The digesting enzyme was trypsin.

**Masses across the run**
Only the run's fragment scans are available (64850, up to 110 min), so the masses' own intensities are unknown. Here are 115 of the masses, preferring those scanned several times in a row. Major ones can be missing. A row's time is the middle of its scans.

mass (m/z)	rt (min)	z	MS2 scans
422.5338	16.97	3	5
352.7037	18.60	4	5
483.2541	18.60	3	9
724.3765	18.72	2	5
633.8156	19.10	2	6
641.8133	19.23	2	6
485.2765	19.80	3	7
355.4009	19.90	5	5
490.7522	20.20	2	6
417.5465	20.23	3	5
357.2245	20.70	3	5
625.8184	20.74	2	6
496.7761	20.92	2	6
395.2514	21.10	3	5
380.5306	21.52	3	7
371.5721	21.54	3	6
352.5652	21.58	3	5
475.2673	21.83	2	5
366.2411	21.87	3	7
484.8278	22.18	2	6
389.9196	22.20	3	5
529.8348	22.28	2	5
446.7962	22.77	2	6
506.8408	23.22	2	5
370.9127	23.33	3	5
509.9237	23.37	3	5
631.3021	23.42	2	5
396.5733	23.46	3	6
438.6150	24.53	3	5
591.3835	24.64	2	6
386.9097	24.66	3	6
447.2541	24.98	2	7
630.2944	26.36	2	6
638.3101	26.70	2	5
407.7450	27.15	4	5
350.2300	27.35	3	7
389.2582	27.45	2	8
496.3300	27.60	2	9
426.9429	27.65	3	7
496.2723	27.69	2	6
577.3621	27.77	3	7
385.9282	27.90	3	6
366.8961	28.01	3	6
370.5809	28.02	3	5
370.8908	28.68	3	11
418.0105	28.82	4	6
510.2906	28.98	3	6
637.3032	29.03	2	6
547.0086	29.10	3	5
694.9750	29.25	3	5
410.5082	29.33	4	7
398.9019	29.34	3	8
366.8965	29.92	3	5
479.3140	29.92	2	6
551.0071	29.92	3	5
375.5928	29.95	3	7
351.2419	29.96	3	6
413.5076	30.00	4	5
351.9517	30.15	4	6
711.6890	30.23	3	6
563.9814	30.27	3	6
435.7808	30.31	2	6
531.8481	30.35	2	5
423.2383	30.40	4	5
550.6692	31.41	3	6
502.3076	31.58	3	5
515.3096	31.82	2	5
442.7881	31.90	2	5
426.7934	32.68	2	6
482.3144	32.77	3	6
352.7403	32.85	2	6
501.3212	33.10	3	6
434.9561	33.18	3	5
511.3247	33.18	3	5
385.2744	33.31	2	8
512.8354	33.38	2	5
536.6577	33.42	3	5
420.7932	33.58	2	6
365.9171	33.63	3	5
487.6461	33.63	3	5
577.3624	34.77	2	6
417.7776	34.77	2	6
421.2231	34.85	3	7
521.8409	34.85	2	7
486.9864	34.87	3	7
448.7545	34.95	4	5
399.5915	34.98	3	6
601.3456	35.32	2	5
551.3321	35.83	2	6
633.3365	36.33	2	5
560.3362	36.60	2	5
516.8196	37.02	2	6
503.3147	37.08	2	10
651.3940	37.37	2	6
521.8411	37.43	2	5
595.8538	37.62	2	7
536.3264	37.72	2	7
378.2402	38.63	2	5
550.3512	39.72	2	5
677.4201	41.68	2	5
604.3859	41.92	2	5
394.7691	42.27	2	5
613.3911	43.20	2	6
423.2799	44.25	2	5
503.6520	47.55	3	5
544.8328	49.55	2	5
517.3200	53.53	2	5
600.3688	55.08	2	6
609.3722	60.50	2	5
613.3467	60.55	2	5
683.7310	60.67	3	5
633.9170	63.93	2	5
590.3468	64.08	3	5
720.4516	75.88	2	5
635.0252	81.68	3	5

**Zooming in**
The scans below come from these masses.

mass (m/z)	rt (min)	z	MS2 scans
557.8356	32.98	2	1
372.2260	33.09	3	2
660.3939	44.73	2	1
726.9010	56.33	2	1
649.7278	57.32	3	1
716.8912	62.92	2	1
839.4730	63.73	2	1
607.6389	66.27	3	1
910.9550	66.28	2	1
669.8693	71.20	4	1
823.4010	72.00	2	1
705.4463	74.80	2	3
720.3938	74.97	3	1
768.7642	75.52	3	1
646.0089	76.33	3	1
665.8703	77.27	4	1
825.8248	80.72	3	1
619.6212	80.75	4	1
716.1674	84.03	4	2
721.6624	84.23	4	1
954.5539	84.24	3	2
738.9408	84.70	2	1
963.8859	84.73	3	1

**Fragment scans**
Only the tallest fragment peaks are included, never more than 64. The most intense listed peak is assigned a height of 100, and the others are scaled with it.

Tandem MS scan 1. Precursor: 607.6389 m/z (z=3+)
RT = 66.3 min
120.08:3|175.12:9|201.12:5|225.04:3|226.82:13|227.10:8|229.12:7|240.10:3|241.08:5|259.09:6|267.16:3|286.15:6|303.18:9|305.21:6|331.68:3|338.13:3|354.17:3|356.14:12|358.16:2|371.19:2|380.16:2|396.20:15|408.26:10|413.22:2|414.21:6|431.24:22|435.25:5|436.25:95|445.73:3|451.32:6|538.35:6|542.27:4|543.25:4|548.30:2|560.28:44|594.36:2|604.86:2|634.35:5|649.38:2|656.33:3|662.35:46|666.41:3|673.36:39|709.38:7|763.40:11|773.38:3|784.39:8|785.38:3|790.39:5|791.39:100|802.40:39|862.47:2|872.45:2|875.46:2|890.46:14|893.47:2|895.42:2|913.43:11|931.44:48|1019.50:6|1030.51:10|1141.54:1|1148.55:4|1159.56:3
Call: [+304.2071]-MPEEVEELEQQR
Probability correct: 99%
Not ruled out: none in contention
Peak assignments:
120.08:3 = ?|175.12:9 = y1|201.12:5 = int(EV-28)|225.04:3 = ?|226.82:13 = ?|227.10:8 = int(PE)|229.12:7 = int(EV)|240.10:3 = ?|241.08:5 = int(EE-18)|259.09:6 = int(EE)|267.16:3 = ?|286.15:6 = y2-17|303.18:9 = y2|305.21:6 = intact tag|331.68:3 = ?|338.13:3 = int(PEE-18)|354.17:3 = ?|356.14:12 = int(PEE)|358.16:2 = int(EEV)|371.19:2 = int(LEQ)|380.16:2 = ?|396.20:15 = ?|408.26:10 = a1|413.22:2 = y3-18|414.21:6 = y3-17|431.24:22 = y3|435.25:5 = ?|436.25:95 = b1|445.73:3 = ?|451.32:6 = ?|538.35:6 = ?|542.27:4 = y4-18|543.25:4 = y4-17|548.30:2 = ?|560.28:44 = y4|594.36:2 = ?|604.86:2 = ?|634.35:5 = a3|649.38:2 = ?|656.33:3 = y5-17|662.35:46 = b3|666.41:3 = ?|673.36:39 = y5|709.38:7 = ?|763.40:11 = a4|773.38:3 = b4-18|784.39:8 = y6-18|785.38:3 = y6-17|790.39:5 = ?|791.39:100 = b4|802.40:39 = y6|862.47:2 = a5|872.45:2 = b5-18|875.46:2 = ?|890.46:14 = b5|893.47:2 = ?|895.42:2 = ?|913.43:11 = y7-18|931.44:48 = y7|1019.50:6 = b6|1030.51:10 = y8|1141.54:1 = y9-18|1148.55:4 = b7|1159.56:3 = y9

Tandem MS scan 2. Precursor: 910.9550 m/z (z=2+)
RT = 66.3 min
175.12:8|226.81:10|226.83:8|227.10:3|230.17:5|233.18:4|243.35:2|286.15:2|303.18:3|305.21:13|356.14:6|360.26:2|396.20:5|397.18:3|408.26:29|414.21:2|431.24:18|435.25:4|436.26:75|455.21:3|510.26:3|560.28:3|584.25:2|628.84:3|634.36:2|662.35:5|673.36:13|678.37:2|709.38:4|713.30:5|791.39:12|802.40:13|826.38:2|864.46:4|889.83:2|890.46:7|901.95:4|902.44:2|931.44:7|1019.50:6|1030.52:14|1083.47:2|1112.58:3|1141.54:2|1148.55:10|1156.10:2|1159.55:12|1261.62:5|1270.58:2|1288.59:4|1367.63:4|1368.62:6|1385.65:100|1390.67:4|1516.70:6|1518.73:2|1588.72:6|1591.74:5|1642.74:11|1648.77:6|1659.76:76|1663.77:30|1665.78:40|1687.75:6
Same neutral mass as scan 1, at another charge and at about the same time. Recurring here: scan 1's y2, y3, y4, y5, y6, y7, y8 and y9.
Call: [+304.2071]-MPEEVEELEQQR
Probability correct: 99%
Not ruled out: none in contention
Peak assignments:
175.12:8 = y1|226.81:10 = ?|226.83:8 = ?|227.10:3 = int(PE)|230.17:5 = ?|233.18:4 = ?|243.35:2 = ?|286.15:2 = y2-17|303.18:3 = y2|305.21:13 = intact tag|356.14:6 = int(PEE)|360.26:2 = ?|396.20:5 = ?|397.18:3 = ?|408.26:29 = a1|414.21:2 = y3-17|431.24:18 = y3|435.25:4 = ?|436.26:75 = b1|455.21:3 = int(PEEV)|510.26:3 = ?|560.28:3 = y4|584.25:2 = int(PEEVE)|628.84:3 = ?|634.36:2 = a3|662.35:5 = b3|673.36:13 = y5|678.37:2 = ?|709.38:4 = ?|713.30:5 = int(PEEVEE)|791.39:12 = b4|802.40:13 = y6|826.38:2 = ?|864.46:4 = ?|889.83:2 = ?|890.46:7 = b5|901.95:4 = parent-18(2+)|902.44:2 = parent-17(2+)|931.44:7 = y7|1019.50:6 = b6|1030.52:14 = y8|1083.47:2 = ?|1112.58:3 = ?|1141.54:2 = y9-18|1148.55:10 = b7|1156.10:2 = ?|1159.55:12 = y9|1261.62:5 = b8|1270.58:2 = y10-18|1288.59:4 = y10|1367.63:4 = y11-18|1368.62:6 = y11-17|1385.65:100 = y11|1390.67:4 = b9|1516.70:6 = ?|1518.73:2 = b10|1588.72:6 = ?|1591.74:5 = ?|1642.74:11 = ?|1648.77:6 = ?|1659.76:76 = ?|1663.77:30 = ?|1665.78:40 = ?|1687.75:6 = ?

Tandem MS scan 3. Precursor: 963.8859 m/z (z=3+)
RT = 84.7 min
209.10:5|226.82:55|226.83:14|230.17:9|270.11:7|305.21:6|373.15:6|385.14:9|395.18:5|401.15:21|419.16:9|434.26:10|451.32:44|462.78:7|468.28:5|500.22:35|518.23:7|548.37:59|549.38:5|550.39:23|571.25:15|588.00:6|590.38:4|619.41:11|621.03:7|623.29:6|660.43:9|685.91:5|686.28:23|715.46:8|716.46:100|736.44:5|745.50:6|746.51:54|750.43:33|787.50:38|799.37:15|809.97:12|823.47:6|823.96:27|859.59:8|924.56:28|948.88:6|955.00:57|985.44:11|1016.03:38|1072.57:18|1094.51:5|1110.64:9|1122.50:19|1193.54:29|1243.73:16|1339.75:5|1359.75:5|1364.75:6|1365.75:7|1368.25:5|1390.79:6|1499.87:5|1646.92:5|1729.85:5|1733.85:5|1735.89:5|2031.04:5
Call: [+304.2071]-ELLS[+27.9949]K[+304.2071]YEFPGDDIPVVK[+304.2071]
Probability correct: 70%
Not ruled out: none in contention
Peak assignments:
209.10:5 = ?|226.82:55 = ?|226.83:14 = ?|230.17:9 = ?|270.11:7 = int(PGD)|305.21:6 = intact tag|373.15:6 = ?|385.14:9 = int(PGDD)|395.18:5 = ?|401.15:21 = ?|419.16:9 = ?|434.26:10 = b1|451.32:44 = y1|462.78:7 = ?|468.28:5 = ?|500.22:35 = ?|518.23:7 = ?|548.37:59 = ?|549.38:5 = ?|550.39:23 = y2|571.25:15 = ?|588.00:6 = ?|590.38:4 = ?|619.41:11 = ?|621.03:7 = ?|623.29:6 = ?|660.43:9 = b3|685.91:5 = b6(2+)|686.28:23 = ?|715.46:8 = ?|716.46:100 = ?|736.44:5 = ?|745.50:6 = ?|746.51:54 = y4|750.43:33 = b7(2+)|787.50:38 = ?|799.37:15 = ?|809.97:12 = ?|823.47:6 = ?|823.96:27 = b8(2+)|859.59:8 = y5|924.56:28 = ?|948.88:6 = ?|955.00:57 = ?|985.44:11 = ?|1016.03:38 = b12(2+)|1072.57:18 = b13(2+)|1094.51:5 = ?|1110.64:9 = ?|1122.50:19 = ?|1193.54:29 = ?|1243.73:16 = y9|1339.75:5 = ?|1359.75:5 = ?|1364.75:6 = ?|1365.75:7 = ?|1368.25:5 = ?|1390.79:6 = y10|1499.87:5 = b7|1646.92:5 = b8|1729.85:5 = ?|1733.85:5 = ?|1735.89:5 = ?|2031.04:5 = b12

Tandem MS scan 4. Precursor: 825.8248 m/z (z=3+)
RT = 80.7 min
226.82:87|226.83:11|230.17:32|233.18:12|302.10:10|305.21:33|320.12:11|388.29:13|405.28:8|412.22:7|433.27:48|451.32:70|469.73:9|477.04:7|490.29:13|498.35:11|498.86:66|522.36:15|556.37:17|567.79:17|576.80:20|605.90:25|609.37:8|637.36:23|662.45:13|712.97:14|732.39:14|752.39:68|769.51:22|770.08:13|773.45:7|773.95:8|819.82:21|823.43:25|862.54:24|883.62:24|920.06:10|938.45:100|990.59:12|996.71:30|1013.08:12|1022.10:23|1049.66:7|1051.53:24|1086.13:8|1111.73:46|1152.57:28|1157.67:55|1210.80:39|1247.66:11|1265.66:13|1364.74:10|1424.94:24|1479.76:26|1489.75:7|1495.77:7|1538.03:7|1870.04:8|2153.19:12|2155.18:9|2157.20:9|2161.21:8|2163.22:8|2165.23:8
Call: [+304.2071]-QGFDADITIVDLK[+304.2071]K[+304.2071]
Probability correct: 99%
Not ruled out: none in contention
Peak assignments:
226.82:87 = ?|226.83:11 = ?|230.17:32 = ?|233.18:12 = ?|302.10:10 = int(DAD)|305.21:33 = intact tag|320.12:11 = int(GFD)|388.29:13 = ?|405.28:8 = a1|412.22:7 = ?|433.27:48 = b1|451.32:70 = y1|469.73:9 = ?|477.04:7 = ?|490.29:13 = b2|498.35:11 = ?|498.86:66 = y3(2+)|522.36:15 = ?|556.37:17 = y4(2+)|567.79:17 = ?|576.80:20 = ?|605.90:25 = y5(2+)|609.37:8 = a3|637.36:23 = b3|662.45:13 = y6(2+)|712.97:14 = y7(2+)|732.39:14 = ?|752.39:68 = b4|769.51:22 = y8(2+)|770.08:13 = ?|773.45:7 = ?|773.95:8 = ?|819.82:21 = parent-18(3+)|823.43:25 = b5|862.54:24 = y10(2+)|883.62:24 = y2|920.06:10 = y11(2+)|938.45:100 = b6|990.59:12 = ?|996.71:30 = y3|1013.08:12 = b13(2+)|1022.10:23 = y13(2+)|1049.66:7 = ?|1051.53:24 = b7|1086.13:8 = ?|1111.73:46 = y4|1152.57:28 = b8|1157.67:55 = ?|1210.80:39 = y5|1247.66:11 = b9-18|1265.66:13 = b9|1364.74:10 = b10|1424.94:24 = y7|1479.76:26 = b11|1489.75:7 = ?|1495.77:7 = ?|1538.03:7 = y8|1870.04:8 = ?|2153.19:12 = ?|2155.18:9 = ?|2157.20:9 = ?|2161.21:8 = ?|2163.22:8 = ?|2165.23:8 = ?

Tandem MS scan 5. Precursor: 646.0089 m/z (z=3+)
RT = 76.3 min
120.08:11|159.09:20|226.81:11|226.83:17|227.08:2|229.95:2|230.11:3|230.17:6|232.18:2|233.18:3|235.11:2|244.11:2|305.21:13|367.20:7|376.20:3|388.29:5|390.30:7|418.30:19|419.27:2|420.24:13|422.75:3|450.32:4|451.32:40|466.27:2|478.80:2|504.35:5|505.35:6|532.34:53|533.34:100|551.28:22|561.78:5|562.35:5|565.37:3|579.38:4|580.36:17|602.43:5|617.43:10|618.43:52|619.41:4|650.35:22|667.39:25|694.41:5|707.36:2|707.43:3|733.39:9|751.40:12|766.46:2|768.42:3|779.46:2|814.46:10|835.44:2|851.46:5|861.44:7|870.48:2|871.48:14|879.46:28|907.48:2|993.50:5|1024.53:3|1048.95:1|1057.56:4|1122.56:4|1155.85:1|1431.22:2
Call: [+304.2071]-N[+0.9840]MVTQWGFSEK[+304.2071]
Probability correct: 99%
Not ruled out: none in contention
Peak assignments:
120.08:11 = imm F|159.09:20 = imm W|226.81:11 = ?|226.83:17 = ?|227.08:2 = ?|229.95:2 = ?|230.11:3 = ?|230.17:6 = ?|232.18:2 = ?|233.18:3 = ?|235.11:2 = ?|244.11:2 = ?|305.21:13 = intact tag|367.20:7 = ?|376.20:3 = ?|388.29:5 = ?|390.30:7 = ?|418.30:19 = ?|419.27:2 = ?|420.24:13 = b1|422.75:3 = ?|450.32:4 = ?|451.32:40 = y1|466.27:2 = ?|478.80:2 = ?|504.35:5 = ?|505.35:6 = ?|532.34:53 = ?|533.34:100 = ?|551.28:22 = b2|561.78:5 = ?|562.35:5 = y2-18|565.37:3 = ?|579.38:4 = ?|580.36:17 = y2|602.43:5 = ?|617.43:10 = ?|618.43:52 = ?|619.41:4 = ?|650.35:22 = b3|667.39:25 = y3|694.41:5 = ?|707.36:2 = ?|707.43:3 = ?|733.39:9 = b4-18|751.40:12 = b4|766.46:2 = ?|768.42:3 = ?|779.46:2 = ?|814.46:10 = y4|835.44:2 = ?|851.46:5 = a5|861.44:7 = b5-18|870.48:2 = ?|871.48:14 = y5|879.46:28 = b5|907.48:2 = ?|993.50:5 = ?|1024.53:3 = ?|1048.95:1 = ?|1057.56:4 = y6|1122.56:4 = b7|1155.85:1 = ?|1431.22:2 = ?

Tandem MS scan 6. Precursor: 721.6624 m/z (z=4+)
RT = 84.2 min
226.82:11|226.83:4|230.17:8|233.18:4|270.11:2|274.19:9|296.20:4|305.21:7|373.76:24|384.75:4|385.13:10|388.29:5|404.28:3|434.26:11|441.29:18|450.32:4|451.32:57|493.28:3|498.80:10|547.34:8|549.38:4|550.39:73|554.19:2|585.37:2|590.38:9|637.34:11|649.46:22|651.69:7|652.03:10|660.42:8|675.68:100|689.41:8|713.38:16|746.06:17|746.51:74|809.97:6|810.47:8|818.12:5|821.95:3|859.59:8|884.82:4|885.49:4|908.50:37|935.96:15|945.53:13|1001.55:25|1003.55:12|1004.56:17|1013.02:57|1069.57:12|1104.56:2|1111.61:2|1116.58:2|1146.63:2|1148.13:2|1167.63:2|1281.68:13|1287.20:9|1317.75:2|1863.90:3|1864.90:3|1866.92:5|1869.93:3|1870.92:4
Call: [+304.2071]-ELLSK[+304.2071]YEFPGDDIPVVK[+304.2071], carrying a sodium ion in place of a proton (+21.982 Da) at an undetermined site
Probability correct: 90%
Not ruled out: none in contention
Peak assignments:
226.82:11 = ?|226.83:4 = ?|230.17:8 = ?|233.18:4 = ?|270.11:2 = int(PGD)|274.19:9 = ?|296.20:4 = int(PVV)|305.21:7 = intact tag|373.76:24 = y4(2+)|384.75:4 = ?|385.13:10 = ?|388.29:5 = ?|404.28:3 = ?|434.26:11 = b1|441.29:18 = ?|450.32:4 = ?|451.32:57 = y1|493.28:3 = ?|498.80:10 = y6(2+)|547.34:8 = b2|549.38:4 = ?|550.39:73 = y2|554.19:2 = ?|585.37:2 = ?|590.38:9 = b5(2+)|637.34:11 = ?|649.46:22 = y3|651.69:7 = ?|652.03:10 = ?|660.42:8 = b3|675.68:100 = ?|689.41:8 = ?|713.38:16 = ?|746.06:17 = ?|746.51:74 = y4|809.97:6 = b8(2+)|810.47:8 = b8(2+) isotope|818.12:5 = ?|821.95:3 = ?|859.59:8 = y5|884.82:4 = ?|885.49:4 = ?|908.50:37 = ?|935.96:15 = ?|945.53:13 = ?|1001.55:25 = ?|1003.55:12 = ?|1004.56:17 = ?|1013.02:57 = b12(2+)|1069.57:12 = b13(2+)|1104.56:2 = ?|1111.61:2 = ?|1116.58:2 = ?|1146.63:2 = ?|1148.13:2 = ?|1167.63:2 = b15(2+)|1281.68:13 = ?|1287.20:9 = ?|1317.75:2 = ?|1863.90:3 = ?|1864.90:3 = ?|1866.92:5 = ?|1869.93:3 = ?|1870.92:4 = ?

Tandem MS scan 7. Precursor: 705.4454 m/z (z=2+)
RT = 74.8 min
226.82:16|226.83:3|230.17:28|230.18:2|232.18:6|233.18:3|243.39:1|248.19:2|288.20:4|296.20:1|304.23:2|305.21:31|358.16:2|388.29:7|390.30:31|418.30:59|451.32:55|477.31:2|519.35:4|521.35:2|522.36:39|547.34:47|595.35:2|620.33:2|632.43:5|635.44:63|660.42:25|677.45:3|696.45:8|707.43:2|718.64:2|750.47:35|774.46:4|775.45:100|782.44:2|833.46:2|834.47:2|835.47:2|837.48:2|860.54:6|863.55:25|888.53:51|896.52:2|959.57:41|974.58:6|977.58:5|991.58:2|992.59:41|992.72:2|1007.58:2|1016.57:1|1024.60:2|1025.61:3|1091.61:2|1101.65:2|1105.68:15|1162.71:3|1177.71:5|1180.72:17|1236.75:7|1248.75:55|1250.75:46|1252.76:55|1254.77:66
Call: [+304.2071]-IELDLAK[+304.2071]
Probability correct: 80%
Not ruled out: [+304.2071]-IELDIAK[+304.2071] [15%]
Peak assignments (top candidate):
226.82:16 = ?|226.83:3 = ?|230.17:28 = ?|230.18:2 = ?|232.18:6 = ?|233.18:3 = ?|243.39:1 = ?|248.19:2 = ?|288.20:4 = ?|296.20:1 = ?|304.23:2 = ?|305.21:31 = intact tag|358.16:2 = int(ELD)|388.29:7 = ?|390.30:31 = a1|418.30:59 = b1|451.32:55 = y1|477.31:2 = ?|519.35:4 = a2|521.35:2 = ?|522.36:39 = y2|547.34:47 = b2|595.35:2 = ?|620.33:2 = ?|632.43:5 = a3|635.44:63 = y3|660.42:25 = b3|677.45:3 = ?|696.45:8 = ?|707.43:2 = ?|718.64:2 = ?|750.47:35 = y4|774.46:4 = ?|775.45:100 = b4|782.44:2 = ?|833.46:2 = ?|834.47:2 = ?|835.47:2 = ?|837.48:2 = ?|860.54:6 = a5|863.55:25 = y5|888.53:51 = b5|896.52:2 = ?|959.57:41 = b6|974.58:6 = y6-18|977.58:5 = ?|991.58:2 = ?|992.59:41 = y6|992.72:2 = ?|1007.58:2 = ?|1016.57:1 = ?|1024.60:2 = ?|1025.61:3 = ?|1091.61:2 = ?|1101.65:2 = ?|1105.68:15 = ?|1162.71:3 = ?|1177.71:5 = ?|1180.72:17 = ?|1236.75:7 = ?|1248.75:55 = ?|1250.75:46 = ?|1252.76:55 = ?|1254.77:66 = ?

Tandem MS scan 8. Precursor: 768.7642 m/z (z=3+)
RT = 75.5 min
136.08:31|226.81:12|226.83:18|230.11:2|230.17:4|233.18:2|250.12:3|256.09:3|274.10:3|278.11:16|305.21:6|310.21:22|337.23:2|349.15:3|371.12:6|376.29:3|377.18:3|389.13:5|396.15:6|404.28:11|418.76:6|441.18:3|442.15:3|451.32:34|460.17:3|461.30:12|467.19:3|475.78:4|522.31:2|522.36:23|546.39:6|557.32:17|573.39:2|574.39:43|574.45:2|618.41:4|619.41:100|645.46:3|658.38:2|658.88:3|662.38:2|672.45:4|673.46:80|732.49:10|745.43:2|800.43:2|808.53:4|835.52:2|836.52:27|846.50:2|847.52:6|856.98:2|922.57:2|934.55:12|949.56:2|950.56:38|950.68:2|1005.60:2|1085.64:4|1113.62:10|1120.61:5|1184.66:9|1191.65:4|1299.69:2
Call: [+304.2071]-VGIVYNYAN[+0.9840]ASDLPAK[+304.2071]
Probability correct: 99%
Not ruled out: none in contention
Peak assignments:
136.08:31 = imm Y|226.81:12 = ?|226.83:18 = ?|230.11:2 = ?|230.17:4 = ?|233.18:2 = ?|250.12:3 = int(YN-28)|256.09:3 = int(N[+0.9840]AS-18)|274.10:3 = int(N[+0.9840]AS)|278.11:16 = int(YN)|305.21:6 = intact tag|310.21:22 = y3(2+)|337.23:2 = ?|349.15:3 = int(NYA)|371.12:6 = ?|376.29:3 = a1|377.18:3 = int(VYN)|389.13:5 = int(N[+0.9840]ASD)|396.15:6 = ?|404.28:11 = b1|418.76:6 = ?|441.18:3 = int(YNY)|442.15:3 = ?|451.32:34 = y1|460.17:3 = ?|461.30:12 = b2|467.19:3 = ?|475.78:4 = ?|522.31:2 = ?|522.36:23 = y2|546.39:6 = a3|557.32:17 = ?|573.39:2 = ?|574.39:43 = b3|574.45:2 = ?|618.41:4 = ?|619.41:100 = y3|645.46:3 = a4|658.38:2 = ?|658.88:3 = ?|662.38:2 = ?|672.45:4 = ?|673.46:80 = b4|732.49:10 = y4|745.43:2 = ?|800.43:2 = ?|808.53:4 = a5|835.52:2 = ?|836.52:27 = b5|846.50:2 = ?|847.52:6 = y5|856.98:2 = ?|922.57:2 = a6|934.55:12 = y6|949.56:2 = ?|950.56:38 = b6|950.68:2 = ?|1005.60:2 = y7|1085.64:4 = a7|1113.62:10 = b7|1120.61:5 = y8|1184.66:9 = b8|1191.65:4 = y9|1299.69:2 = b9

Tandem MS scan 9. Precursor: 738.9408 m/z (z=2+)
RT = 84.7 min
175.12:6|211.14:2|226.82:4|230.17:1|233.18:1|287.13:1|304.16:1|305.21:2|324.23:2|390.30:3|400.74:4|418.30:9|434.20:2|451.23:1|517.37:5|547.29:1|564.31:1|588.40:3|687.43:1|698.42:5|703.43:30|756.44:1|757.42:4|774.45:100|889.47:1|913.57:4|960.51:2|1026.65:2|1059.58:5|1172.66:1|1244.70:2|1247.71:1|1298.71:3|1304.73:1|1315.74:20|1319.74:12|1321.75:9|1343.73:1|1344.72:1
Call: [+304.2071]-LVADPLLFER
Probability correct: 99%
Not ruled out: none in contention
Peak assignments:
175.12:6 = y1|211.14:2 = int(PL)|226.82:4 = ?|230.17:1 = ?|233.18:1 = ?|287.13:1 = y2-17|304.16:1 = y2|305.21:2 = intact tag|324.23:2 = int(PLL)|390.30:3 = a1|400.74:4 = ?|418.30:9 = b1|434.20:2 = y3-17|451.23:1 = y3|517.37:5 = b2|547.29:1 = y4-17|564.31:1 = y4|588.40:3 = b3|687.43:1 = ?|698.42:5 = ?|703.43:30 = b4|756.44:1 = y6-18|757.42:4 = y6-17|774.45:100 = y6|889.47:1 = y7|913.57:4 = b6|960.51:2 = y8|1026.65:2 = b7|1059.58:5 = y9|1172.66:1 = ?|1244.70:2 = ?|1247.71:1 = ?|1298.71:3 = ?|1304.73:1 = ?|1315.74:20 = ?|1319.74:12 = ?|1321.75:9 = ?|1343.73:1 = ?|1344.72:1 = ?

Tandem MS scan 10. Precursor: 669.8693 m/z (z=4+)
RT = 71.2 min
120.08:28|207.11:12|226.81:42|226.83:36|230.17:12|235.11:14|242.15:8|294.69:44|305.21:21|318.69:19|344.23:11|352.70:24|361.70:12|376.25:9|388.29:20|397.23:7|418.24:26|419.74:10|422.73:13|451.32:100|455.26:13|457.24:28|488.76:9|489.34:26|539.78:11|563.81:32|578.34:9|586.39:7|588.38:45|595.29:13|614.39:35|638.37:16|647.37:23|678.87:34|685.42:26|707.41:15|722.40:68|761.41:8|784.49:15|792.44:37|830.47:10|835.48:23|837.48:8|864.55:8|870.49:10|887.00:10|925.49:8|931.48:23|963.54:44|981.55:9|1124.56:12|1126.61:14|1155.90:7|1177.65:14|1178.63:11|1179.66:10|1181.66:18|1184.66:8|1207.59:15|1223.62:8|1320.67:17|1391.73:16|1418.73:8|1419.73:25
Call: [+304.2071]-ALM[+15.9949]ATEGVNIEFTDSGIK[+304.2071]R
Probability correct: 90%
Not ruled out: none in contention
Peak assignments:
120.08:28 = imm F|207.11:12 = ?|226.81:42 = ?|226.83:36 = ?|230.17:12 = ?|235.11:14 = ?|242.15:8 = ?|294.69:44 = ?|305.21:21 = intact tag|318.69:19 = ?|344.23:11 = ?|352.70:24 = ?|361.70:12 = ?|376.25:9 = b1|388.29:20 = ?|397.23:7 = ?|418.24:26 = ?|419.74:10 = ?|422.73:13 = ?|451.32:100 = ?|455.26:13 = ?|457.24:28 = ?|488.76:9 = ?|489.34:26 = b2|539.78:11 = ?|563.81:32 = ?|578.34:9 = ?|586.39:7 = ?|588.38:45 = ?|595.29:13 = ?|614.39:35 = ?|638.37:16 = ?|647.37:23 = ?|678.87:34 = y9(2+)|685.42:26 = ?|707.41:15 = b4|722.40:68 = ?|761.41:8 = ?|784.49:15 = ?|792.44:37 = y11(2+)|830.47:10 = ?|835.48:23 = ?|837.48:8 = ?|864.55:8 = y5|870.49:10 = y13(2+)|887.00:10 = ?|925.49:8 = ?|931.48:23 = ?|963.54:44 = ?|981.55:9 = ?|1124.56:12 = ?|1126.61:14 = ?|1155.90:7 = ?|1177.65:14 = ?|1178.63:11 = ?|1179.66:10 = ?|1181.66:18 = ?|1184.66:8 = ?|1207.59:15 = ?|1223.62:8 = ?|1320.67:17 = ?|1391.73:16 = ?|1418.73:8 = ?|1419.73:25 = ?

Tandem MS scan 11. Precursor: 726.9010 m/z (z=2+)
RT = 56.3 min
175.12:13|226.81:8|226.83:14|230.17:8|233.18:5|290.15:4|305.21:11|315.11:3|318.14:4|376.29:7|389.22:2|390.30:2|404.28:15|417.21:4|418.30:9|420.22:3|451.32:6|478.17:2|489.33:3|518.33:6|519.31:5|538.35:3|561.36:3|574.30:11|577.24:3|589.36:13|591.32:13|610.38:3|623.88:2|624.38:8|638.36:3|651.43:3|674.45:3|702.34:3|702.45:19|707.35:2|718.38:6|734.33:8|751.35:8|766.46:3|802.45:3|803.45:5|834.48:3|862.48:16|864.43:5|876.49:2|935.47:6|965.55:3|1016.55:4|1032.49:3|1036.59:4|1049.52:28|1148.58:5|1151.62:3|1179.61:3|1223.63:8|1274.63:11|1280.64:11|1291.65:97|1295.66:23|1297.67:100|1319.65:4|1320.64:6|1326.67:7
Call: [+304.2071]-VNAIC[+57.0215]PGYVR
Probability correct: 99%
Not ruled out: none in contention
Peak assignments:
175.12:13 = y1|226.81:8 = ?|226.83:14 = ?|230.17:8 = ?|233.18:5 = ?|290.15:4 = ?|305.21:11 = intact tag|315.11:3 = int(C[+57.0215]PG)|318.14:4 = int(PGY)|376.29:7 = a1|389.22:2 = ?|390.30:2 = ?|404.28:15 = b1|417.21:4 = int(PGYV)|418.30:9 = ?|420.22:3 = y3-17|451.32:6 = ?|478.17:2 = int(C[+57.0215]PGY)|489.33:3 = ?|518.33:6 = b2|519.31:5 = ?|538.35:3 = ?|561.36:3 = a3|574.30:11 = y5-17|577.24:3 = ?|589.36:13 = b3|591.32:13 = y5|610.38:3 = ?|623.88:2 = ?|624.38:8 = ?|638.36:3 = ?|651.43:3 = ?|674.45:3 = a4|702.34:3 = ?|702.45:19 = b4|707.35:2 = ?|718.38:6 = parent-17(2+)|734.33:8 = y6-17|751.35:8 = y6|766.46:3 = ?|802.45:3 = ?|803.45:5 = ?|834.48:3 = a5|862.48:16 = b5|864.43:5 = y7|876.49:2 = ?|935.47:6 = y8|965.55:3 = ?|1016.55:4 = b7|1032.49:3 = y9-17|1036.59:4 = ?|1049.52:28 = y9|1148.58:5 = ?|1151.62:3 = a8|1179.61:3 = b8|1223.63:8 = ?|1274.63:11 = ?|1280.64:11 = ?|1291.65:97 = ?|1295.66:23 = ?|1297.67:100 = ?|1319.65:4 = ?|1320.64:6 = ?|1326.67:7 = ?
Probable second peptide in the scan: [+304.2071]-IAAGADISK[+304.2071] (2+), giving y1 451.32, b2 489.33, y2 538.35, y3 651.43, y4 766.46, b6 803.45, y7 965.55, y8 1036.59

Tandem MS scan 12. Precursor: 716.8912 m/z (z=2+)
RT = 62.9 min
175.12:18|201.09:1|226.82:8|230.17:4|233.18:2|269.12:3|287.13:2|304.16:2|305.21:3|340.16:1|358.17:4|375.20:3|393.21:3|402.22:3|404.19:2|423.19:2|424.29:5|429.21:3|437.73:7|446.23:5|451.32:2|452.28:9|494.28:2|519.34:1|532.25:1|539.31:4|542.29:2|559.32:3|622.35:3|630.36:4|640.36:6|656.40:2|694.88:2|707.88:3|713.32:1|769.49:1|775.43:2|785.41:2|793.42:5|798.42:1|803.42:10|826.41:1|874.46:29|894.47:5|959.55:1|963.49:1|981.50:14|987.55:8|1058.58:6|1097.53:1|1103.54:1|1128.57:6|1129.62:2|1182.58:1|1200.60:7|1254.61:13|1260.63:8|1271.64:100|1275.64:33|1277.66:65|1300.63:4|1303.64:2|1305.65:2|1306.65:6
Call: [+304.2071]-FSTYAIAAER
Probability correct: 99%
Not ruled out: none in contention
Peak assignments:
175.12:18 = y1|201.09:1 = ?|226.82:8 = ?|230.17:4 = ?|233.18:2 = ?|269.12:3 = ?|287.13:2 = y2-17|304.16:2 = y2|305.21:3 = intact tag|340.16:1 = ?|358.17:4 = y3-17|375.20:3 = y3|393.21:3 = ?|402.22:3 = ?|404.19:2 = ?|423.19:2 = int(STYA)|424.29:5 = a1|429.21:3 = y4-17|437.73:7 = ?|446.23:5 = y4|451.32:2 = ?|452.28:9 = b1|494.28:2 = ?|519.34:1 = ?|532.25:1 = ?|539.31:4 = b2|542.29:2 = y5-17|559.32:3 = y5|622.35:3 = b3-18|630.36:4 = y6|640.36:6 = b3|656.40:2 = ?|694.88:2 = ?|707.88:3 = parent-18(2+)|713.32:1 = ?|769.49:1 = ?|775.43:2 = a4|785.41:2 = b4-18|793.42:5 = y7|798.42:1 = ?|803.42:10 = b4|826.41:1 = ?|874.46:29 = b5|894.47:5 = y8|959.55:1 = a6|963.49:1 = y9-18|981.50:14 = y9|987.55:8 = b6|1058.58:6 = b7|1097.53:1 = ?|1103.54:1 = ?|1128.57:6 = ?|1129.62:2 = b8|1182.58:1 = ?|1200.60:7 = ?|1254.61:13 = ?|1260.63:8 = ?|1271.64:100 = ?|1275.64:33 = ?|1277.66:65 = ?|1300.63:4 = ?|1303.64:2 = ?|1305.65:2 = ?|1306.65:6 = ?

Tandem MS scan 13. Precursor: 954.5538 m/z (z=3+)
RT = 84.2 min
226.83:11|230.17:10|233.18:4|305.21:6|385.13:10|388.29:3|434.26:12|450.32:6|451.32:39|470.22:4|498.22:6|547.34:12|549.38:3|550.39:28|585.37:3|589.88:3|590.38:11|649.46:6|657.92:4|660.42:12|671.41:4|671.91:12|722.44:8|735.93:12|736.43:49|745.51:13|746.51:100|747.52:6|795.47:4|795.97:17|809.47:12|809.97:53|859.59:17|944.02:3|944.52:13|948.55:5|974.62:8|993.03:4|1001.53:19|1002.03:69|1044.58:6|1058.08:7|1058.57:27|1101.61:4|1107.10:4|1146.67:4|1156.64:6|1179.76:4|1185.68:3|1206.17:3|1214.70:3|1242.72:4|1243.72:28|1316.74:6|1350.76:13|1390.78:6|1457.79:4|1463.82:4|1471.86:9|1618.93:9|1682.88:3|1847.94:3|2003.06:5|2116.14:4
Relative to scan 6, this peptide measures about 21.98 Da lighter. Recurring here: scan 6's b3, b5(2+), b8(2+), y1, y2, y3, y4 and y5. Shifted by that mass, divided by the ion's charge: scan 6's b12(2+) to 1002.03, b13(2+) to 1058.57, b15(2+) to 1156.64.
Call: [+304.2071]-ELLSK[+304.2071]YEFPGDDIPVVK[+304.2071]
Probability correct: 99%
Not ruled out: none in contention
Peak assignments:
226.83:11 = ?|230.17:10 = ?|233.18:4 = ?|305.21:6 = intact tag|385.13:10 = int(PGDD)|388.29:3 = ?|434.26:12 = b1|450.32:6 = ?|451.32:39 = y1|470.22:4 = ?|498.22:6 = int(PGDDI)|547.34:12 = b2|549.38:3 = ?|550.39:28 = y2|585.37:3 = ?|589.88:3 = ?|590.38:11 = b5(2+)|649.46:6 = y3|657.92:4 = ?|660.42:12 = b3|671.41:4 = ?|671.91:12 = b6(2+)|722.44:8 = ?|735.93:12 = ?|736.43:49 = b7(2+)|745.51:13 = ?|746.51:100 = y4|747.52:6 = ?|795.47:4 = ?|795.97:17 = ?|809.47:12 = ?|809.97:53 = b8(2+)|859.59:17 = y5|944.02:3 = ?|944.52:13 = b11(2+)|948.55:5 = parent-18(3+)|974.62:8 = y6|993.03:4 = b12-18(2+)|1001.53:19 = ?|1002.03:69 = b12(2+)|1044.58:6 = ?|1058.08:7 = ?|1058.57:27 = b13(2+)|1101.61:4 = y14(2+)|1107.10:4 = b14(2+)|1146.67:4 = y8|1156.64:6 = b15(2+)|1179.76:4 = b5|1185.68:3 = ?|1206.17:3 = b16(2+)|1214.70:3 = y16(2+)|1242.72:4 = ?|1243.72:28 = y9|1316.74:6 = ?|1350.76:13 = ?|1390.78:6 = y10|1457.79:4 = ?|1463.82:4 = ?|1471.86:9 = b7|1618.93:9 = b8|1682.88:3 = y12|1847.94:3 = ?|2003.06:5 = b12|2116.14:4 = b13

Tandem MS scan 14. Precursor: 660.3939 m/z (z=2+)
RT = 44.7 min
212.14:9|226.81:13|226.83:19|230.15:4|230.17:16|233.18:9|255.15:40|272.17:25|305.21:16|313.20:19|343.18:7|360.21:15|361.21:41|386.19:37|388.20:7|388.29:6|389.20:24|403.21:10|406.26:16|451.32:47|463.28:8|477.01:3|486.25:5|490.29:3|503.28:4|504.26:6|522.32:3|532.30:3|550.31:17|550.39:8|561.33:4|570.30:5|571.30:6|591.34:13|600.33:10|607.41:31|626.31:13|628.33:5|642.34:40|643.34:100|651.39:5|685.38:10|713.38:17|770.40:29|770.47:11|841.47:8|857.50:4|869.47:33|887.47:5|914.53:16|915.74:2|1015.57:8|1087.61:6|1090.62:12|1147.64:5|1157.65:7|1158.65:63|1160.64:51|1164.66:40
Call: [+304.2071]-TGSYGVK[+304.2071]
Probability correct: 99%
Not ruled out: none in contention
Peak assignments:
212.14:9 = ?|226.81:13 = ?|226.83:19 = ?|230.15:4 = ?|230.17:16 = ?|233.18:9 = ?|255.15:40 = ?|272.17:25 = ?|305.21:16 = intact tag|313.20:19 = ?|343.18:7 = ?|360.21:15 = ?|361.21:41 = ?|386.19:37 = ?|388.20:7 = ?|388.29:6 = ?|389.20:24 = ?|403.21:10 = ?|406.26:16 = b1|451.32:47 = y1|463.28:8 = b2|477.01:3 = ?|486.25:5 = ?|490.29:3 = ?|503.28:4 = ?|504.26:6 = ?|522.32:3 = a3|532.30:3 = b3-18|550.31:17 = b3|550.39:8 = y2|561.33:4 = ?|570.30:5 = ?|571.30:6 = ?|591.34:13 = ?|600.33:10 = ?|607.41:31 = y3|626.31:13 = ?|628.33:5 = ?|642.34:40 = ?|643.34:100 = ?|651.39:5 = parent-18(2+)|685.38:10 = a4|713.38:17 = b4|770.40:29 = b5|770.47:11 = y4|841.47:8 = a6|857.50:4 = y5|869.47:33 = b6|887.47:5 = ?|914.53:16 = y6|915.74:2 = ?|1015.57:8 = ?|1087.61:6 = ?|1090.62:12 = ?|1147.64:5 = ?|1157.65:7 = ?|1158.65:63 = ?|1160.64:51 = ?|1164.66:40 = ?

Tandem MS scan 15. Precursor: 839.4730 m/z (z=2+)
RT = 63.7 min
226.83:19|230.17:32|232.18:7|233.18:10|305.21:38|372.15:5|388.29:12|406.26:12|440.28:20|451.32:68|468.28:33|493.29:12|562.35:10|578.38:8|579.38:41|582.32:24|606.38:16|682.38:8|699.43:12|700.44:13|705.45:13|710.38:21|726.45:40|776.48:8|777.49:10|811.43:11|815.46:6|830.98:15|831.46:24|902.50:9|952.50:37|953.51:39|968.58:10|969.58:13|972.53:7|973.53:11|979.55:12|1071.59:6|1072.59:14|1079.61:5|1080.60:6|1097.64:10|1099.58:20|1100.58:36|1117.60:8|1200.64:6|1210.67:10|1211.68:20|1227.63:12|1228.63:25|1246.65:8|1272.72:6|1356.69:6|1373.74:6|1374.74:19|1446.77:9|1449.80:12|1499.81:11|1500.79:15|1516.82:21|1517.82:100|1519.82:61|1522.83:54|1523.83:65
Call: [+304.2071]-YNQELFQK[+304.2071]
Probability correct: 99%
Not ruled out: none in contention
Peak assignments:
226.83:19 = ?|230.17:32 = ?|232.18:7 = ?|233.18:10 = ?|305.21:38 = intact tag|372.15:5 = int(NQE)|388.29:12 = ?|406.26:12 = ?|440.28:20 = a1|451.32:68 = y1|468.28:33 = b1|493.29:12 = ?|562.35:10 = y2-17|578.38:8 = ?|579.38:41 = y2|582.32:24 = b2|606.38:16 = ?|682.38:8 = a3|699.43:12 = ?|700.44:13 = ?|705.45:13 = ?|710.38:21 = b3|726.45:40 = y3|776.48:8 = ?|777.49:10 = ?|811.43:11 = ?|815.46:6 = ?|830.98:15 = ?|831.46:24 = ?|902.50:9 = ?|952.50:37 = b5|953.51:39 = b5 isotope|968.58:10 = y5|969.58:13 = ?|972.53:7 = ?|973.53:11 = ?|979.55:12 = ?|1071.59:6 = ?|1072.59:14 = ?|1079.61:5 = y6-17|1080.60:6 = ?|1097.64:10 = ?|1099.58:20 = b6|1100.58:36 = ?|1117.60:8 = ?|1200.64:6 = ?|1210.67:10 = y7|1211.68:20 = ?|1227.63:12 = b7|1228.63:25 = ?|1246.65:8 = ?|1272.72:6 = ?|1356.69:6 = ?|1373.74:6 = ?|1374.74:19 = ?|1446.77:9 = ?|1449.80:12 = ?|1499.81:11 = ?|1500.79:15 = ?|1516.82:21 = ?|1517.82:100 = ?|1519.82:61 = ?|1522.83:54 = ?|1523.83:65 = ?
Probable second peptide in the scan: [+304.2071]-TSIVASDTFK[+304.2071] (2+), giving b2 493.29, b3 606.38, y3 699.43, b4 705.45, b5 776.48, y6 972.53

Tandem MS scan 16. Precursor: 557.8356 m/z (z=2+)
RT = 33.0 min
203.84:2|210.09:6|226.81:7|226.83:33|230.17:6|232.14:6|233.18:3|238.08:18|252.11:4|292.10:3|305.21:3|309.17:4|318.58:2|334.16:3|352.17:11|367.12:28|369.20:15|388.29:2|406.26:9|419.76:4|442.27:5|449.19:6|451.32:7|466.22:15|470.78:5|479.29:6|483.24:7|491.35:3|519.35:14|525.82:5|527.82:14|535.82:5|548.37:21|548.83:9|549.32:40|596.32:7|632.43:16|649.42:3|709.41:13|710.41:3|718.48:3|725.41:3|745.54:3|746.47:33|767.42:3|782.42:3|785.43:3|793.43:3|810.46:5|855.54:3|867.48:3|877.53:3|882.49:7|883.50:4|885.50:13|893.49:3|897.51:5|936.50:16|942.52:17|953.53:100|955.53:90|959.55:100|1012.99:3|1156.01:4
Call: [+304.2071]-TLINHGR
Probability correct: 99%
Not ruled out: none in contention
Peak assignments:
203.84:2 = ?|210.09:6 = ?|226.81:7 = ?|226.83:33 = ?|230.17:6 = ?|232.14:6 = y2|233.18:3 = ?|238.08:18 = ?|252.11:4 = ?|292.10:3 = ?|305.21:3 = intact tag|309.17:4 = ?|318.58:2 = ?|334.16:3 = ?|352.17:11 = y3-17|367.12:28 = ?|369.20:15 = y3|388.29:2 = ?|406.26:9 = b1|419.76:4 = ?|442.27:5 = b5(2+)|449.19:6 = ?|451.32:7 = ?|466.22:15 = y4-17|470.78:5 = b6(2+)|479.29:6 = ?|483.24:7 = y4|491.35:3 = a2|519.35:14 = b2|525.82:5 = ?|527.82:14 = ?|535.82:5 = ?|548.37:21 = ?|548.83:9 = parent-18(2+)|549.32:40 = parent-17(2+)|596.32:7 = y5|632.43:16 = b3|649.42:3 = ?|709.41:13 = y6|710.41:3 = ?|718.48:3 = ?|725.41:3 = ?|745.54:3 = ?|746.47:33 = b4|767.42:3 = ?|782.42:3 = ?|785.43:3 = ?|793.43:3 = ?|810.46:5 = ?|855.54:3 = ?|867.48:3 = ?|877.53:3 = ?|882.49:7 = ?|883.50:4 = ?|885.50:13 = ?|893.49:3 = ?|897.51:5 = ?|936.50:16 = ?|942.52:17 = ?|953.53:100 = ?|955.53:90 = ?|959.55:100 = ?|1012.99:3 = ?|1156.01:4 = ?

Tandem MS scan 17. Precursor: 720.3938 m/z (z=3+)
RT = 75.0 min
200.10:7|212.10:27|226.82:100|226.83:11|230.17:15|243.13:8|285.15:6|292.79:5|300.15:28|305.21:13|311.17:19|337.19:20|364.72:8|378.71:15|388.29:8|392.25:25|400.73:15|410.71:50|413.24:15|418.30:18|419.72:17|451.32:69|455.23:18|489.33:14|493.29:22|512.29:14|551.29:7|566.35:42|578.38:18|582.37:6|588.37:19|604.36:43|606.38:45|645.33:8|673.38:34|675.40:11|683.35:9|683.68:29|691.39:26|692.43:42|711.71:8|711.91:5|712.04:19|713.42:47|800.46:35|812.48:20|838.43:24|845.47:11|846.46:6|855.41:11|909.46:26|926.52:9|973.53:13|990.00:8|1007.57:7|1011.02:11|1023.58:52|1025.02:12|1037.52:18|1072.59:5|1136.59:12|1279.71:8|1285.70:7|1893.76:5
Call: [+304.2071]-LADSM[+15.9949]AQVPNVFDK[+304.2071]
Probability correct: 99%
Not ruled out: none in contention
Peak assignments:
200.10:7 = ?|212.10:27 = ?|226.82:100 = ?|226.83:11 = ?|230.17:15 = ?|243.13:8 = ?|285.15:6 = ?|292.79:5 = ?|300.15:28 = ?|305.21:13 = intact tag|311.17:19 = int(VPN)|337.19:20 = ?|364.72:8 = ?|378.71:15 = ?|388.29:8 = ?|392.25:25 = ?|400.73:15 = ?|410.71:50 = ?|413.24:15 = ?|418.30:18 = b1|419.72:17 = ?|451.32:69 = y1|455.23:18 = ?|489.33:14 = b2|493.29:22 = ?|512.29:14 = y6(2+)|551.29:7 = ?|566.35:42 = y2|578.38:18 = ?|582.37:6 = ?|588.37:19 = ?|604.36:43 = b3|606.38:45 = ?|645.33:8 = ?|673.38:34 = b4-18|675.40:11 = ?|683.35:9 = ?|683.68:29 = ?|691.39:26 = b4|692.43:42 = ?|711.71:8 = ?|711.91:5 = ?|712.04:19 = ?|713.42:47 = y3|800.46:35 = ?|812.48:20 = y4|838.43:24 = b5|845.47:11 = b6-64|846.46:6 = ?|855.41:11 = ?|909.46:26 = b6|926.52:9 = ?|973.53:13 = b7-64|990.00:8 = ?|1007.57:7 = ?|1011.02:11 = ?|1023.58:52 = y6|1025.02:12 = ?|1037.52:18 = b7|1072.59:5 = b8-64|1136.59:12 = b8|1279.71:8 = ?|1285.70:7 = ?|1893.76:5 = ?

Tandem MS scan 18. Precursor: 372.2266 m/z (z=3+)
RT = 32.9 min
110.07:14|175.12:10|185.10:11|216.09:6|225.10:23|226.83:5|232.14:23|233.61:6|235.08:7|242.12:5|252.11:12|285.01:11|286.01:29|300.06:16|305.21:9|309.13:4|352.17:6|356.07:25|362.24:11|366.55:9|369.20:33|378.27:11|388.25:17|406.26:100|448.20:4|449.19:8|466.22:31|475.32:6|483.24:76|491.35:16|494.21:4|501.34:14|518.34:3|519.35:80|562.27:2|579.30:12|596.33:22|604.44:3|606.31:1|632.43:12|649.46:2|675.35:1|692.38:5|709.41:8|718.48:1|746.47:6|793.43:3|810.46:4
The same neutral mass as scan 16, at another charge and at about the same time. Shared peaks include scan 16's b2, b3, b4, y2, y3, y4, y5 and y6.
Call: [+304.2071]-TLINHGR
Probability correct: 99%
Not ruled out: none in contention
Peak assignments:
110.07:14 = imm H|175.12:10 = y1|185.10:11 = y3(2+)|216.09:6 = ?|225.10:23 = ?|226.83:5 = ?|232.14:23 = y2|233.61:6 = y4-17(2+)|235.08:7 = ?|242.12:5 = y4(2+)|252.11:12 = int(NH)|285.01:11 = ?|286.01:29 = ?|300.06:16 = ?|305.21:9 = intact tag|309.13:4 = int(NHG)|352.17:6 = y3-17|356.07:25 = ?|362.24:11 = ?|366.55:9 = parent-17(3+)|369.20:33 = y3|378.27:11 = a1|388.25:17 = ?|406.26:100 = b1|448.20:4 = ?|449.19:8 = ?|466.22:31 = y4-17|475.32:6 = ?|483.24:76 = y4|491.35:16 = a2|494.21:4 = ?|501.34:14 = b2-18|518.34:3 = ?|519.35:80 = b2|562.27:2 = ?|579.30:12 = y5-17|596.33:22 = y5|604.44:3 = a3|606.31:1 = ?|632.43:12 = b3|649.46:2 = ?|675.35:1 = ?|692.38:5 = y6-17|709.41:8 = y6|718.48:1 = a4|746.47:6 = b4|793.43:3 = ?|810.46:4 = ?

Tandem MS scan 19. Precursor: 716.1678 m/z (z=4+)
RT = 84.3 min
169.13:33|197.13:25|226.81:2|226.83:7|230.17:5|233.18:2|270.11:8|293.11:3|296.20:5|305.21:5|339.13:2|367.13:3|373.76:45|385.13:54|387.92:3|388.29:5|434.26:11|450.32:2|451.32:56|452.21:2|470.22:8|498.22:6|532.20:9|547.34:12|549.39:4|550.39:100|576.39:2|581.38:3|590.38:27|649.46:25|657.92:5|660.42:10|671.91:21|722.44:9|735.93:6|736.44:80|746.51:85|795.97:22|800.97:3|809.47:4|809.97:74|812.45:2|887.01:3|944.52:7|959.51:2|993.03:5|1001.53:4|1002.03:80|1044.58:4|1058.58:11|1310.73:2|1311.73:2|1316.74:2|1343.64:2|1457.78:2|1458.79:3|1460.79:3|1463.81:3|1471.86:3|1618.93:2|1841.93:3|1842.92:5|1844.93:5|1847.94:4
Same neutral mass as scan 13, in a different charge state and at about the same time. The peaks in common include that scan's b8(2+), b11(2+), b12(2+), b13(2+), y1, y2, y3 and y4.
Call: [+304.2071]-ELLSK[+304.2071]YEFPGDDIPVVK[+304.2071]
Probability correct: 99%
Not ruled out: none in contention
Peak assignments:
169.13:33 = int(PV-28)|197.13:25 = int(PV)|226.81:2 = ?|226.83:7 = ?|230.17:5 = ?|233.18:2 = ?|270.11:8 = int(PGD)|293.11:3 = int(YE)|296.20:5 = int(PVV)|305.21:5 = intact tag|339.13:2 = ?|367.13:3 = ?|373.76:45 = y4(2+)|385.13:54 = int(PGDD)|387.92:3 = ?|388.29:5 = ?|434.26:11 = b1|450.32:2 = ?|451.32:56 = y1|452.21:2 = ?|470.22:8 = ?|498.22:6 = int(PGDDI)|532.20:9 = ?|547.34:12 = b2|549.39:4 = ?|550.39:100 = y2|576.39:2 = ?|581.38:3 = b5-18(2+)|590.38:27 = b5(2+)|649.46:25 = y3|657.92:5 = ?|660.42:10 = b3|671.91:21 = b6(2+)|722.44:9 = ?|735.93:6 = ?|736.44:80 = b7(2+)|746.51:85 = y4|795.97:22 = ?|800.97:3 = b8-18(2+)|809.47:4 = ?|809.97:74 = b8(2+)|812.45:2 = int(SK[+304.2071]YE)|887.01:3 = b10(2+)|944.52:7 = b11(2+)|959.51:2 = ?|993.03:5 = b12-18(2+)|1001.53:4 = ?|1002.03:80 = b12(2+)|1044.58:4 = ?|1058.58:11 = b13(2+)|1310.73:2 = ?|1311.73:2 = ?|1316.74:2 = ?|1343.64:2 = ?|1457.78:2 = ?|1458.79:3 = ?|1460.79:3 = ?|1463.81:3 = ?|1471.86:3 = b7|1618.93:2 = b8|1841.93:3 = ?|1842.92:5 = ?|1844.93:5 = ?|1847.94:4 = ?

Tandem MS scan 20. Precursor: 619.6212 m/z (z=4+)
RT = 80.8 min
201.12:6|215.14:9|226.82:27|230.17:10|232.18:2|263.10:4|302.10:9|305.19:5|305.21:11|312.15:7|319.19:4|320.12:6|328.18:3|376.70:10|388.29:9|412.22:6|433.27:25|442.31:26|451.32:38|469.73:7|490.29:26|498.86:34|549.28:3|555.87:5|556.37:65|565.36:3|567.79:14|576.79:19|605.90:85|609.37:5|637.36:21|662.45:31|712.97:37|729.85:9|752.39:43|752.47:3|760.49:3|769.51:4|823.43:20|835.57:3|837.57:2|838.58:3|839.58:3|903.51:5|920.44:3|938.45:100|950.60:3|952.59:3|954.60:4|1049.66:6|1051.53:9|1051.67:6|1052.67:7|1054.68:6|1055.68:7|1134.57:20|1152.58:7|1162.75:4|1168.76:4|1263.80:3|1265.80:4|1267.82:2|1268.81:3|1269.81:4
The same neutral mass as scan 4, in a different charge state and at about the same time. Shared peaks include that scan's b8, y1, y3(2+), y4(2+), y5(2+), y6(2+), y7(2+) and y8(2+).
Call: [+304.2071]-QGFDADITIVDLK[+304.2071]K[+304.2071]
Probability correct: 99%
Not ruled out: none in contention
Peak assignments:
201.12:6 = ?|215.14:9 = int(IT)|226.82:27 = ?|230.17:10 = ?|232.18:2 = ?|263.10:4 = int(FD)|302.10:9 = int(DAD)|305.19:5 = ?|305.21:11 = intact tag|312.15:7 = ?|319.19:4 = ?|320.12:6 = int(GFD)|328.18:3 = int(IVD)|376.70:10 = ?|388.29:9 = ?|412.22:6 = ?|433.27:25 = b1|442.31:26 = y2(2+)|451.32:38 = y1|469.73:7 = ?|490.29:26 = b2|498.86:34 = y3(2+)|549.28:3 = ?|555.87:5 = ?|556.37:65 = y4(2+)|565.36:3 = ?|567.79:14 = ?|576.79:19 = ?|605.90:85 = y5(2+)|609.37:5 = a3|637.36:21 = b3|662.45:31 = y6(2+)|712.97:37 = y7(2+)|729.85:9 = ?|752.39:43 = b4|752.47:3 = ?|760.49:3 = int(VDLK[+304.2071])|769.51:4 = y8(2+)|823.43:20 = b5|835.57:3 = ?|837.57:2 = ?|838.58:3 = ?|839.58:3 = ?|903.51:5 = ?|920.44:3 = b6-18|938.45:100 = b6|950.60:3 = ?|952.59:3 = ?|954.60:4 = ?|1049.66:6 = ?|1051.53:9 = b7|1051.67:6 = ?|1052.67:7 = ?|1054.68:6 = ?|1055.68:7 = ?|1134.57:20 = b8-18|1152.58:7 = b8|1162.75:4 = ?|1168.76:4 = ?|1263.80:3 = ?|1265.80:4 = ?|1267.82:2 = ?|1268.81:3 = ?|1269.81:4 = ?

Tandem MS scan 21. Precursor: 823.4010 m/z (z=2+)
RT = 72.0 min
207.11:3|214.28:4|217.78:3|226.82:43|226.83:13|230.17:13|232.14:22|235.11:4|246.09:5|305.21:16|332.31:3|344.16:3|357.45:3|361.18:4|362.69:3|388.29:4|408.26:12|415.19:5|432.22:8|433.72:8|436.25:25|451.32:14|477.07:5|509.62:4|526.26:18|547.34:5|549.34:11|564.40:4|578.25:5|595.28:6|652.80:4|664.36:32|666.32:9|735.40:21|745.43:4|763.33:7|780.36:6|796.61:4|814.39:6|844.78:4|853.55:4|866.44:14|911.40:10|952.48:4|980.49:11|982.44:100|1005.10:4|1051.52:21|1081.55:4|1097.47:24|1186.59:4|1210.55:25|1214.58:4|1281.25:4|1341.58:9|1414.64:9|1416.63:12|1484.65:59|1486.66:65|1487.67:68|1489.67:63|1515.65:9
Call: [+304.2071]-MLDAMNAYAEGR
Probability correct: 99%
Not ruled out: none in contention
Peak assignments:
207.11:3 = int(AY-28)|214.28:4 = ?|217.78:3 = ?|226.82:43 = ?|226.83:13 = ?|230.17:13 = ?|232.14:22 = y2|235.11:4 = int(AY)|246.09:5 = int(MN)|305.21:16 = intact tag|332.31:3 = ?|344.16:3 = y3-17|357.45:3 = ?|361.18:4 = y3|362.69:3 = ?|388.29:4 = ?|408.26:12 = a1|415.19:5 = y4-17|432.22:8 = y4|433.72:8 = ?|436.25:25 = b1|451.32:14 = ?|477.07:5 = ?|509.62:4 = ?|526.26:18 = ?|547.34:5 = ?|549.34:11 = b2|564.40:4 = ?|578.25:5 = y5-17|595.28:6 = y5|652.80:4 = ?|664.36:32 = b3|666.32:9 = y6|735.40:21 = b4|745.43:4 = ?|763.33:7 = y7-17|780.36:6 = y7|796.61:4 = ?|814.39:6 = parent-18(2+)|844.78:4 = ?|853.55:4 = ?|866.44:14 = b5|911.40:10 = y8|952.48:4 = a6|980.49:11 = b6|982.44:100 = y9|1005.10:4 = ?|1051.52:21 = b7|1081.55:4 = ?|1097.47:24 = y10|1186.59:4 = a8|1210.55:25 = y11|1214.58:4 = b8|1281.25:4 = ?|1341.58:9 = ?|1414.64:9 = ?|1416.63:12 = ?|1484.65:59 = ?|1486.66:65 = ?|1487.67:68 = ?|1489.67:63 = ?|1515.65:9 = ?

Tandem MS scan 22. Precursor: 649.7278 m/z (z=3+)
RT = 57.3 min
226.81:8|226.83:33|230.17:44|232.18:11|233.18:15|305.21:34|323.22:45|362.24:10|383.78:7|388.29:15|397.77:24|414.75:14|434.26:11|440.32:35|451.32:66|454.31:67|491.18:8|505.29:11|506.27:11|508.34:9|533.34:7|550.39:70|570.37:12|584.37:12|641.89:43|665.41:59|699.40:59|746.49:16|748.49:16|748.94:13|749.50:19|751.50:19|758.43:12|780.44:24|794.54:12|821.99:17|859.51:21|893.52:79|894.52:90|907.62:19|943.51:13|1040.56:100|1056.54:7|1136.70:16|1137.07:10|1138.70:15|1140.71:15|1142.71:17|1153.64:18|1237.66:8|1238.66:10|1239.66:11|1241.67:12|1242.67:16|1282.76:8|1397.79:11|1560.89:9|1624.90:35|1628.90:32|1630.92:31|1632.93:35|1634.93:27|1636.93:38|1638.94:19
Call: [+304.2071]-GK[+304.2071]LPYDDVK[+304.2071]
Probability correct: 99%
Not ruled out: none in contention
Peak assignments:
226.81:8 = ?|226.83:33 = ?|230.17:44 = ?|232.18:11 = ?|233.18:15 = ?|305.21:34 = intact tag|323.22:45 = ?|362.24:10 = b1|383.78:7 = ?|388.29:15 = ?|397.77:24 = b2(2+)|414.75:14 = ?|434.26:11 = ?|440.32:35 = ?|451.32:66 = y1|454.31:67 = b3(2+)|491.18:8 = int(PYDD)|505.29:11 = ?|506.27:11 = ?|508.34:9 = ?|533.34:7 = ?|550.39:70 = y2|570.37:12 = ?|584.37:12 = b5(2+)|641.89:43 = b6(2+)|665.41:59 = y3|699.40:59 = b7(2+)|746.49:16 = ?|748.49:16 = ?|748.94:13 = b8(2+)|749.50:19 = ?|751.50:19 = ?|758.43:12 = ?|780.44:24 = y4|794.54:12 = b2|821.99:17 = ?|859.51:21 = ?|893.52:79 = ?|894.52:90 = ?|907.62:19 = b3|943.51:13 = y5|1040.56:100 = y6|1056.54:7 = ?|1136.70:16 = ?|1137.07:10 = ?|1138.70:15 = ?|1140.71:15 = ?|1142.71:17 = ?|1153.64:18 = y7|1237.66:8 = ?|1238.66:10 = ?|1239.66:11 = ?|1241.67:12 = ?|1242.67:16 = ?|1282.76:8 = b6|1397.79:11 = b7|1560.89:9 = ?|1624.90:35 = ?|1628.90:32 = ?|1630.92:31 = ?|1632.93:35 = ?|1634.93:27 = ?|1636.93:38 = ?|1638.94:19 = ?

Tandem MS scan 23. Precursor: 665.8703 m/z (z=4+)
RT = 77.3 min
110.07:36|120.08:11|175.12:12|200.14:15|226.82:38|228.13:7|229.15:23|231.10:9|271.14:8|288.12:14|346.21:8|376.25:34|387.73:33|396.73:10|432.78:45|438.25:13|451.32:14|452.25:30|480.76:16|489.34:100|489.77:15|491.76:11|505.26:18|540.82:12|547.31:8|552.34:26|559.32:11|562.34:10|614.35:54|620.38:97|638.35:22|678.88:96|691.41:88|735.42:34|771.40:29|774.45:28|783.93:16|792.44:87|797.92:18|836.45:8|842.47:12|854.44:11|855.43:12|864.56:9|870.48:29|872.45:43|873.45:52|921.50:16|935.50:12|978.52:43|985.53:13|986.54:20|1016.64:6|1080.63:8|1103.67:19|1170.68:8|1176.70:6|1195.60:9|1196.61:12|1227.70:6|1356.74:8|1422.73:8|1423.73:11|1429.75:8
Against scan 10, this peptide measures about 16.00 Da lighter. The peaks in common include scan 10's b1, b2, y5, y9(2+), y11(2+) and y13(2+). Moved by the same mass: that scan's b4 to 691.41.
Call: [+304.2071]-ALMATEGVNIEFTDSGIK[+304.2071]R
Probability correct: 99%
Not ruled out: none in contention
Peak assignments:
110.07:36 = ?|120.08:11 = imm F|175.12:12 = y1|200.14:15 = int(NI-28)|226.82:38 = ?|228.13:7 = int(NI)|229.15:23 = ?|231.10:9 = int(TE)|271.14:8 = int(GVN)|288.12:14 = int(TEG)|346.21:8 = ?|376.25:34 = b1|387.73:33 = ?|396.73:10 = ?|432.78:45 = y5(2+)|438.25:13 = ?|451.32:14 = ?|452.25:30 = ?|480.76:16 = ?|489.34:100 = b2|489.77:15 = ?|491.76:11 = ?|505.26:18 = ?|540.82:12 = y7(2+)|547.31:8 = ?|552.34:26 = ?|559.32:11 = ?|562.34:10 = ?|614.35:54 = y8(2+)|620.38:97 = b3|638.35:22 = ?|678.88:96 = y9(2+)|691.41:88 = b4|735.42:34 = y10(2+)|771.40:29 = ?|774.45:28 = b5-18|783.93:16 = y11-17(2+)|792.44:87 = y11(2+)|797.92:18 = ?|836.45:8 = ?|842.47:12 = ?|854.44:11 = ?|855.43:12 = ?|864.56:9 = y5|870.48:29 = y13(2+)|872.45:43 = ?|873.45:52 = ?|921.50:16 = b6|935.50:12 = ?|978.52:43 = b7|985.53:13 = y15(2+)|986.54:20 = ?|1016.64:6 = ?|1080.63:8 = y7|1103.67:19 = ?|1170.68:8 = ?|1176.70:6 = ?|1195.60:9 = ?|1196.61:12 = ?|1227.70:6 = y8|1356.74:8 = y9|1422.73:8 = ?|1423.73:11 = ?|1429.75:8 = ?

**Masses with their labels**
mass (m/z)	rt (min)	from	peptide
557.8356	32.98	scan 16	[+304.2071]-TLINHGR
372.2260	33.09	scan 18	[+304.2071]-TLINHGR
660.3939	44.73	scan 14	[+304.2071]-TGSYGVK[+304.2071]
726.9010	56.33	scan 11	[+304.2071]-VNAIC[+57.0215]PGYVR
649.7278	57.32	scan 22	[+304.2071]-GK[+304.2071]LPYDDVK[+304.2071]
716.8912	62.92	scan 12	[+304.2071]-FSTYAIAAER
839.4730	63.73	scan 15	[+304.2071]-YNQELFQK[+304.2071]
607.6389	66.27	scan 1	[+304.2071]-MPEEVEELEQQR
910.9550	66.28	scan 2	[+304.2071]-MPEEVEELEQQR
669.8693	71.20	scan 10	[+304.2071]-ALM[+15.9949]ATEGVNIEFTDSGIK[+304.2071]R
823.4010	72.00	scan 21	[+304.2071]-MLDAMNAYAEGR
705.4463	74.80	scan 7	[+304.2071]-IELDLAK[+304.2071] (I or L uncertain)
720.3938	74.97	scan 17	[+304.2071]-LADSM[+15.9949]AQVPNVFDK[+304.2071]
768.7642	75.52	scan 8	[+304.2071]-VGIVYNYAN[+0.9840]ASDLPAK[+304.2071]
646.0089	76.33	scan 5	[+304.2071]-N[+0.9840]MVTQWGFSEK[+304.2071]
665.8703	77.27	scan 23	[+304.2071]-ALMATEGVNIEFTDSGIK[+304.2071]R
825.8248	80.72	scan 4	[+304.2071]-QGFDADITIVDLK[+304.2071]K[+304.2071]
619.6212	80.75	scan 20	[+304.2071]-QGFDADITIVDLK[+304.2071]K[+304.2071]
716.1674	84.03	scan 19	[+304.2071]-ELLSK[+304.2071]YEFPGDDIPVVK[+304.2071]
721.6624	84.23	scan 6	[+304.2071]-ELLSK[+304.2071]YEFPGDDIPVVK[+304.2071] with a sodium ion in place of a proton (+21.982 Da) (unlocalised)
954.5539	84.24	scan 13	[+304.2071]-ELLSK[+304.2071]YEFPGDDIPVVK[+304.2071]
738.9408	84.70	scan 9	[+304.2071]-LVADPLLFER
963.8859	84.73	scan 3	[+304.2071]-ELLS[+27.9949]K[+304.2071]YEFPGDDIPVVK[+304.2071] (uncertain)